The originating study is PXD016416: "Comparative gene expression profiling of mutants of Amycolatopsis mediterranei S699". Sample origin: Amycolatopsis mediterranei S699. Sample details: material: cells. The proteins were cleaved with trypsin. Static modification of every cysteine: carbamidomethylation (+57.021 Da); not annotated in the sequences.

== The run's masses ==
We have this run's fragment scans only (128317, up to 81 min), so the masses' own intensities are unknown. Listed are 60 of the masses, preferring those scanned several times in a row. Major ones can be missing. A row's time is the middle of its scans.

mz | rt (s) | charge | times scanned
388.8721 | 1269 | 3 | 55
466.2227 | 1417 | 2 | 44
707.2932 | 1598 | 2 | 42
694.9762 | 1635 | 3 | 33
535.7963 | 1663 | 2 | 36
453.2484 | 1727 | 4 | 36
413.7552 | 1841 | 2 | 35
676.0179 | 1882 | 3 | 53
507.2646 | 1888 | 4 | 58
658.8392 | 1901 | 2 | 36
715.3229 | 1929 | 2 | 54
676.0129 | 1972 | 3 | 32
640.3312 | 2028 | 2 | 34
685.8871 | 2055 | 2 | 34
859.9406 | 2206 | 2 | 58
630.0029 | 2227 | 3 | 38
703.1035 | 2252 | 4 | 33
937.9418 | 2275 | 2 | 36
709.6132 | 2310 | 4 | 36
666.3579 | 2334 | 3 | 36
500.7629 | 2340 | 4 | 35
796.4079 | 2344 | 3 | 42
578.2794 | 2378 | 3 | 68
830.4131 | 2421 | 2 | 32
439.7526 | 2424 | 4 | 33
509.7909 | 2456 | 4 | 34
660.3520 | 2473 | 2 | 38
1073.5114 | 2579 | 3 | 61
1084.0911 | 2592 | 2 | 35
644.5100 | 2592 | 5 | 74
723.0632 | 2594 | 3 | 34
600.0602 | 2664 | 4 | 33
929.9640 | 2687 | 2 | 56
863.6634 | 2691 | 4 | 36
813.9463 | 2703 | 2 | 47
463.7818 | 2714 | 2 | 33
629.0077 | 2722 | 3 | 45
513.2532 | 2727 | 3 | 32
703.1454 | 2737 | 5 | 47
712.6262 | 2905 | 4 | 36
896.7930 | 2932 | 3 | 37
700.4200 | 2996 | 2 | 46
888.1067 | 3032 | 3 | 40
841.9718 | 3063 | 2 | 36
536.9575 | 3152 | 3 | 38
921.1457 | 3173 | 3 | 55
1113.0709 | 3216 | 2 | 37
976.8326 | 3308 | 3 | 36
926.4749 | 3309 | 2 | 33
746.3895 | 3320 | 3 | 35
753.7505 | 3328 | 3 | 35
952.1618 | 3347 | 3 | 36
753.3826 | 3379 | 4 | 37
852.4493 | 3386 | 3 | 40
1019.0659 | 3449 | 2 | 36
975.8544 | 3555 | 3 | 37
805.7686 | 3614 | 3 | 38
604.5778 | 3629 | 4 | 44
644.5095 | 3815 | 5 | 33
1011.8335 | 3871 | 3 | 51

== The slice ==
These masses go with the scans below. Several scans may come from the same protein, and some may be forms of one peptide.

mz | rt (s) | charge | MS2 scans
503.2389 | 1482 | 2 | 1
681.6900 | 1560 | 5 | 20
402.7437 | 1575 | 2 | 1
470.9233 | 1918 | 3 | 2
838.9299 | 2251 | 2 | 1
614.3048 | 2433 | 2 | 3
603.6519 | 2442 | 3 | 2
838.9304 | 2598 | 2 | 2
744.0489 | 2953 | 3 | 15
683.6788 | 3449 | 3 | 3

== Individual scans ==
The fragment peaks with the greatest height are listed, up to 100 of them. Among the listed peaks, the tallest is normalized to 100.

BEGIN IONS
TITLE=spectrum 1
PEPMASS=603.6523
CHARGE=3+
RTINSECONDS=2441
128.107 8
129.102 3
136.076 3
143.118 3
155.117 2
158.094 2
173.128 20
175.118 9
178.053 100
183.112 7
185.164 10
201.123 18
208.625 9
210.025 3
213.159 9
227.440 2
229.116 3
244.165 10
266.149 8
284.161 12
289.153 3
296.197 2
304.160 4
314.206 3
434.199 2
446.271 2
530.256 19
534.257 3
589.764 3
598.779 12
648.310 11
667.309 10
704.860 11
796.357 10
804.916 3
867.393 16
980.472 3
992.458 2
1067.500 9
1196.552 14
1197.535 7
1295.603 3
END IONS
Sequence: VTTVLVESLAEHPEER
Conf.: 99%
Peak annotations:
ion	m/z
a2	173.128
y4	530.256
b2	201.123
y7	867.393
y10	1196.552
b3-18	284.161
y10^2	598.779
y11^2	648.310
y12^2	704.860
y6	796.357
internal VL-28	185.164
y5	667.309
y1	175.118
y9	1067.500
internal VL	213.159
b2-18	183.112
y2	304.160
y8	980.472
y9^2	534.257
internal TVL	314.206
y14^2	804.916
internal VE	229.116
y11	1295.603
y7^2	434.199
internal TVL-18	296.197
y1-17	158.094

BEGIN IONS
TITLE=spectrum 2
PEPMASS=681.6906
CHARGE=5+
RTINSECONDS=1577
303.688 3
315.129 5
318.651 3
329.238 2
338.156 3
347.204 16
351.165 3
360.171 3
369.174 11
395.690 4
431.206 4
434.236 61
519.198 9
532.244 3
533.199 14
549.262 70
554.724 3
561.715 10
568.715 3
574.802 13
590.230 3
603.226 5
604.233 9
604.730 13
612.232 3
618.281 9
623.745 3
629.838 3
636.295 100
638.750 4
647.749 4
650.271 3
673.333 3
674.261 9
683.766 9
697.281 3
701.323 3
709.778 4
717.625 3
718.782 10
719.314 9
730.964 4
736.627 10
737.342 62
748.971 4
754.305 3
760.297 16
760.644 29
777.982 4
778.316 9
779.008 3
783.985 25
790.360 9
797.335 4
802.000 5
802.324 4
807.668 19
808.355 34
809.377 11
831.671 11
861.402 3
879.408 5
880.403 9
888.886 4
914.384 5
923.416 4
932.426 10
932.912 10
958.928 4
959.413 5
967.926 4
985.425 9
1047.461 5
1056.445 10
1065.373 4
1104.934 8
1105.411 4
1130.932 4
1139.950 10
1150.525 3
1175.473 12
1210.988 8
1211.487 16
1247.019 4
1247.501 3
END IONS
Sequence: none found

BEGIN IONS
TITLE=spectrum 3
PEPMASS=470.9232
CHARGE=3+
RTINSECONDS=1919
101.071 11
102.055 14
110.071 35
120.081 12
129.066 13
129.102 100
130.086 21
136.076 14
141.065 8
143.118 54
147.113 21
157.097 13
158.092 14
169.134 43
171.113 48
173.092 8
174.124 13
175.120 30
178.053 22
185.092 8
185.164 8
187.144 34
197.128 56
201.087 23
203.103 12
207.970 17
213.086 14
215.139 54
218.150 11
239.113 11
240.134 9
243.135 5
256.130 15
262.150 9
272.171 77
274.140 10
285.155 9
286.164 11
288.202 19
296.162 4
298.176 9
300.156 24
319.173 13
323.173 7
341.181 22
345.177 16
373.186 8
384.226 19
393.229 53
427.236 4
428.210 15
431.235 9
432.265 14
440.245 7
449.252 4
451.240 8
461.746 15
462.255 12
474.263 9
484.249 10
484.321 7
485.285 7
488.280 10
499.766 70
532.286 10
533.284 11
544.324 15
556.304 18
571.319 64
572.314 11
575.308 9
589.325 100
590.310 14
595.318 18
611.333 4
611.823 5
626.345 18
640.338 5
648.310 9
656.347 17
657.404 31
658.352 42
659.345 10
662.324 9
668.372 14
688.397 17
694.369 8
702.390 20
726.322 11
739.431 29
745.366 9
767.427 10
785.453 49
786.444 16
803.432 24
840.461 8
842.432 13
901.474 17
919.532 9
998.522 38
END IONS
Sequence: VAELPDKSPGELR
Conf.: 99%
Peak annotations:
ion	m/z
y9^2	499.766
y5	571.319
a2	143.118
b2	171.113
y6	658.352
y9	998.522
y1	175.120
b3	300.156
internal PDK	341.181
y2	288.202
y10^2	556.304
y8	901.474
y12^2	656.347
y7	786.444
internal PDKS	428.210
y1-17	158.092
imm(E)	102.055
y5^2	286.164
y4	474.263
y8^2	451.240
y6-18	640.338
y11-18^2	611.823

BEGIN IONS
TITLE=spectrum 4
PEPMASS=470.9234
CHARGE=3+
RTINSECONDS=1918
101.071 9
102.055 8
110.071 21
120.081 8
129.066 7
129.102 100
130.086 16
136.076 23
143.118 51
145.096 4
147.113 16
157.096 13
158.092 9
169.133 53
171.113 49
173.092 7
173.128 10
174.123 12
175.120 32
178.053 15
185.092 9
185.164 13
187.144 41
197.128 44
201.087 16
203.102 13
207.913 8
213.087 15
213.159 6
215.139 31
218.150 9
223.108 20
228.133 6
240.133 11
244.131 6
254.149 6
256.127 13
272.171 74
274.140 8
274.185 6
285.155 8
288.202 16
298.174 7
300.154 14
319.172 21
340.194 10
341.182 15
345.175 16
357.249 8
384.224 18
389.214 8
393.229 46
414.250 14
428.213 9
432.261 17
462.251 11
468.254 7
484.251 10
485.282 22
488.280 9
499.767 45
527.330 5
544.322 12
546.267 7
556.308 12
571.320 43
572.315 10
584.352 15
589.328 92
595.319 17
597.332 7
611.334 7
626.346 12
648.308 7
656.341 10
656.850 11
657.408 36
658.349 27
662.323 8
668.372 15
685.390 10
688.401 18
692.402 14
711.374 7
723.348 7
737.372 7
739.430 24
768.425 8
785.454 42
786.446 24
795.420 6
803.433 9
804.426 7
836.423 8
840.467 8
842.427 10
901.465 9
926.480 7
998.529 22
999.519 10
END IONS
The same precursor as scan 3 and at about the same time. Shared peaks include that scan's y5, y6, y7, y8, y9, y9^2, y10^2 and y12^2.
Sequence: VAELPDKSPGELR
Conf.: 99%
Peak annotations:
ion	m/z
a2	143.118
b2	171.113
y9^2	499.767
y5	571.320
y1	175.120
y6	658.349
y7	786.446
y9	998.529
y2	288.202
internal PDK	341.182
b3	300.154
y10^2	556.308
y12^2	656.341
y1-17	158.092
internal PDKS	428.213
y8	901.465
imm(E)	102.055
y7-18	768.425

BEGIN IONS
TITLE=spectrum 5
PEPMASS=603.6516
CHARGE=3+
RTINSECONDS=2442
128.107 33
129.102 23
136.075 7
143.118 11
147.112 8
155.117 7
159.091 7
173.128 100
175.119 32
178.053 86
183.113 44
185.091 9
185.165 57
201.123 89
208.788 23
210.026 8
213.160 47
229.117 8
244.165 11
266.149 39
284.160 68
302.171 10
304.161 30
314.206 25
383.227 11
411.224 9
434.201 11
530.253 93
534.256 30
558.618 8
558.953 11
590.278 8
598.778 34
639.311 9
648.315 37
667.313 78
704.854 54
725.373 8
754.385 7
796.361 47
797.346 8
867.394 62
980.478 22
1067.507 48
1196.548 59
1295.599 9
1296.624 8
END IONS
Same precursor as scan 1 and at about the same time. Recurring here: that scan's y7^2, y8, y9, y9^2, y10, y10^2, y11^2 and y12^2.
Sequence: VTTVLVESLAEHPEER
Conf.: 99%
Peak annotations:
ion	m/z
a2	173.128
y4	530.253
b2	201.123
y5	667.313
b3-18	284.160
y7	867.394
y10	1196.548
internal VL-28	185.165
y12^2	704.854
y9	1067.507
y6	796.361
internal VL	213.160
b2-18	183.113
y11^2	648.315
y10^2	598.778
y1	175.119
y2	304.161
y9^2	534.256
internal TVL	314.206
y8	980.478
b4-18	383.227
y7^2	434.201
b3	302.171
y11-18^2	639.311
internal VE	229.117
y13^2	754.385

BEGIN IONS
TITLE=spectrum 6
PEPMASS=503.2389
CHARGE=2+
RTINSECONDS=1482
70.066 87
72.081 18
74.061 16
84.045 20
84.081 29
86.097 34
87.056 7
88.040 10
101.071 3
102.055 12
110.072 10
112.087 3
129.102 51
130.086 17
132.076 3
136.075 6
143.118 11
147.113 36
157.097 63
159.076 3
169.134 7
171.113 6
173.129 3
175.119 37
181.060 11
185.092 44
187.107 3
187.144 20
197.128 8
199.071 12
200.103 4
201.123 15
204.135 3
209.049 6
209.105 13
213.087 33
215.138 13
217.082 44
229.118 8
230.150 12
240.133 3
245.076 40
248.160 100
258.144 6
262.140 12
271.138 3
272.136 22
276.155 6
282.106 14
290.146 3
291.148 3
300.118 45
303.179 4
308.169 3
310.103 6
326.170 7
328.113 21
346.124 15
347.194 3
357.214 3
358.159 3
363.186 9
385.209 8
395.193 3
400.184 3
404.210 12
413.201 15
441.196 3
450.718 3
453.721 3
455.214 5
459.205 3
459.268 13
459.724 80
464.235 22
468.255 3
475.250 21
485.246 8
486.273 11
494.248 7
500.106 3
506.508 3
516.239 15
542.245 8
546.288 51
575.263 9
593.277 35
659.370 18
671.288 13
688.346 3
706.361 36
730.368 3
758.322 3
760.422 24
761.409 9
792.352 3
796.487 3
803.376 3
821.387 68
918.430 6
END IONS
Sequence: SPDLETDTK
Conf.: 99%
Peak annotations:
ion	m/z
y2	248.160
imm(P)	70.066
y8^2	459.724
y7	821.387
a2	157.097
y1-18	129.102
b3	300.118
internal TD	217.082
b2	185.092
y1	147.113
y6	706.361
y5	593.277
imm(L/I)	86.097
internal PD	213.087
imm(K-17)	84.081
y4	464.235
internal ETD-18	328.113
imm(E-18)	84.045
y1-17	130.086
imm(T)	74.061
b4	413.201
internal DL-28	201.123
internal ETD	346.124
b3-18	282.106
internal PDLETD	671.288
internal TD-18	199.071
y2-18	230.150
imm(E)	102.055
imm(D)	88.040
y5-18	575.263
y3	363.186
b5	542.245
a4	385.209
internal DL	229.118
internal PDL	326.170
internal PDLE	455.214
y8-18^2	450.718
y7-18	803.376
y6-18	688.346
b4-18	395.193
internal DLET	459.205
b7	758.322
internal DLE	358.159

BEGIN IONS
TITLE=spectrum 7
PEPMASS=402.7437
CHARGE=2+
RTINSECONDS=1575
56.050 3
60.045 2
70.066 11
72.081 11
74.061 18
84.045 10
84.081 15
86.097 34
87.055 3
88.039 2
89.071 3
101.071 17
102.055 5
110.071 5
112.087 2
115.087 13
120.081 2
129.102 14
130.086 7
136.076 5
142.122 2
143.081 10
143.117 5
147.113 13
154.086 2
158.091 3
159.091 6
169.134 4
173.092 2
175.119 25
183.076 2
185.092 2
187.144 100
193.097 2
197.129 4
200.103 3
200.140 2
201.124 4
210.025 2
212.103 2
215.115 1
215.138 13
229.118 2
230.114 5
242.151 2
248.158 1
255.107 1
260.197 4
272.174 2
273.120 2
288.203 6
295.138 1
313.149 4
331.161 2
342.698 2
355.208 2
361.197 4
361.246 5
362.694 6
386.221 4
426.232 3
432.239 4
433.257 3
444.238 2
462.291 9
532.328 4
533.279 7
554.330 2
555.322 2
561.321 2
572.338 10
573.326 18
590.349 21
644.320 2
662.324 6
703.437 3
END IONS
Sequence: TLQTTIK
Conf.: 99%
Peak annotations:
ion	m/z
a2	187.144
imm(L/I)	86.097
y5	590.349
a1	74.061
y5-17	573.326
imm(Q)	101.071
imm(K-17)	84.081
y1-18	129.102
y1	147.113
b2	215.138
imm(Q-17)	84.045
y5-18	572.338
y4	462.291
y1-17	130.086
internal QT	230.114
y3	361.246
y2	260.197
internal QTT-18	313.149
b2-18	197.129
b4-18	426.232
y6	703.437
internal QT-18	212.103
internal QTT	331.161
internal LQ	242.151

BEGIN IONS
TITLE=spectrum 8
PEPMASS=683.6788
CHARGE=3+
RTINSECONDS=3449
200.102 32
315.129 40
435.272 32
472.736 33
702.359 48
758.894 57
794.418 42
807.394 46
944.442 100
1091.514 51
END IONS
Sequence: AGADFAIAQLFHGAEDFLR
Conf.: 99%
Peak annotations:
ion	m/z
y8	944.442
y13^2	758.894
y9	1091.514
y12^2	702.359
y7	807.394
y14^2	794.418
b4	315.129
y8^2	472.736
b3	200.102
y3	435.272

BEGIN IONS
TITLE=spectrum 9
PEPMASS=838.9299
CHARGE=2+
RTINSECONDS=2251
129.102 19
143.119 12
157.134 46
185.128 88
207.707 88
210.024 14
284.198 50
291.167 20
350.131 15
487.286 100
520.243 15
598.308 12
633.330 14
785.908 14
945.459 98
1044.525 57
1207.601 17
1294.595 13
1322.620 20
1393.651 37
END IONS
Sequence: AIVADYVSNQEPVGSK
Conf.: 99%
Peak annotations:
ion	m/z
y5	487.286
y9	945.459
b2	185.128
y10	1044.525
b3	284.198
a2	157.134
y13	1393.651
y12	1322.620
y3	291.167
y1-18	129.102
y11	1207.601
b6	633.330
y6-18	598.308

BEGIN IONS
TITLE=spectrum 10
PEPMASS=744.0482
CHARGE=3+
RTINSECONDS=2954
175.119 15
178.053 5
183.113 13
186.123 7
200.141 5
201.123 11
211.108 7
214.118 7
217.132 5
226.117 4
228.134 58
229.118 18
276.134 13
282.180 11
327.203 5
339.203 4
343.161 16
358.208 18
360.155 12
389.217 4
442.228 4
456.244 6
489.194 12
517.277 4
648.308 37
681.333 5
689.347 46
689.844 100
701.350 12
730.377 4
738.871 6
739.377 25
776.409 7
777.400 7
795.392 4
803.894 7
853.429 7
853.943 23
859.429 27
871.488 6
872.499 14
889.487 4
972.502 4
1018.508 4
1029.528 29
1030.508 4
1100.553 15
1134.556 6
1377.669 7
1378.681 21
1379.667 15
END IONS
Sequence: unassigned

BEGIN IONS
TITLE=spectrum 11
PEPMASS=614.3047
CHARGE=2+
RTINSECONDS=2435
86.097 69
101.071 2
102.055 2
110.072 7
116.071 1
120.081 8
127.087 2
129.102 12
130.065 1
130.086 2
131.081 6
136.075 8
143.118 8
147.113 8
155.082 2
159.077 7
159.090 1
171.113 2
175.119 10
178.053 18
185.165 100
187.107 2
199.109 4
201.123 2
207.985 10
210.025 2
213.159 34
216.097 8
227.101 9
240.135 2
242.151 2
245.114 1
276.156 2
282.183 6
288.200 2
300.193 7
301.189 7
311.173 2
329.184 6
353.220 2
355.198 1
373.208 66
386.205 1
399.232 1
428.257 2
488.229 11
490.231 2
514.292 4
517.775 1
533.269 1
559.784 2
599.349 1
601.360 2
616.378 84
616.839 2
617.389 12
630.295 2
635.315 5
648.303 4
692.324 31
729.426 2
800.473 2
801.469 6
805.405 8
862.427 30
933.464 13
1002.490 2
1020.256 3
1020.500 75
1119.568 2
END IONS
Sequence: no peptide assigned

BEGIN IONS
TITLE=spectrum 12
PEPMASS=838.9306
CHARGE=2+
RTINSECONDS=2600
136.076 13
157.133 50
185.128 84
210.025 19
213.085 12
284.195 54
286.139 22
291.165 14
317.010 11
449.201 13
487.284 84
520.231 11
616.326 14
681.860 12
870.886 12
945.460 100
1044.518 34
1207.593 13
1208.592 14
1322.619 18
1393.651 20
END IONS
The same precursor as scan 9, but 6 min later. The peaks in common include that scan's b3, y3, y5, y9, y10, y11, y12 and y13.
Sequence: AIVADYVSNQEPVGSK
Conf.: 99%
Peak annotations:
ion	m/z
y9	945.460
b2	185.128
y5	487.284
b3	284.195
a2	157.133
y10	1044.518
internal VAD	286.139
y13	1393.651
y12	1322.619
y3	291.165
y11 M+1	1208.592
y6	616.326
imm(Y)	136.076
internal VADY	449.201
y11	1207.593

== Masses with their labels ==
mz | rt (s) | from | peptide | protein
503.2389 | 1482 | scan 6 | SPDLETDTK | Methylenetetrahydrofolate reductase (A0A9R0U7Q5)
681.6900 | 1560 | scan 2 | unlabelled | -
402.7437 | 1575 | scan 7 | TLQTTIK | Methylenetetrahydrofolate reductase (A0A9R0U7Q5)
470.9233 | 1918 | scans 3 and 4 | VAELPDKSPGELR | hrcA
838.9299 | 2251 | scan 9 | AIVADYVSNQEPVGSK | hrcA
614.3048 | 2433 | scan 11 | unlabelled | -
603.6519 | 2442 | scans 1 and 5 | VTTVLVESLAEHPEER | hrcA
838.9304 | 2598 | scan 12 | AIVADYVSNQEPVGSK | hrcA
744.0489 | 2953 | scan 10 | unlabelled | -
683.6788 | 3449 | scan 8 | AGADFAIAQLFHGAEDFLR | Methylenetetrahydrofolate reductase (A0A9R0U7Q5)

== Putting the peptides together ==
- Scans 1, 3, 4, 5, 9 and 12: 3 peptides of Heat-inducible transcription repressor HrcA (hrcA, A0A9R0P318). These scans cover residues 14-29, 198-210 and 216-231 of its 341 residues.
- Scans 6, 7 and 8: 3 peptides of Methylenetetrahydrofolate reductase (RAM_11840, A0A9R0U7Q5). These scans cover residues 156-164, 172-190 and 216-222 of its 294 residues.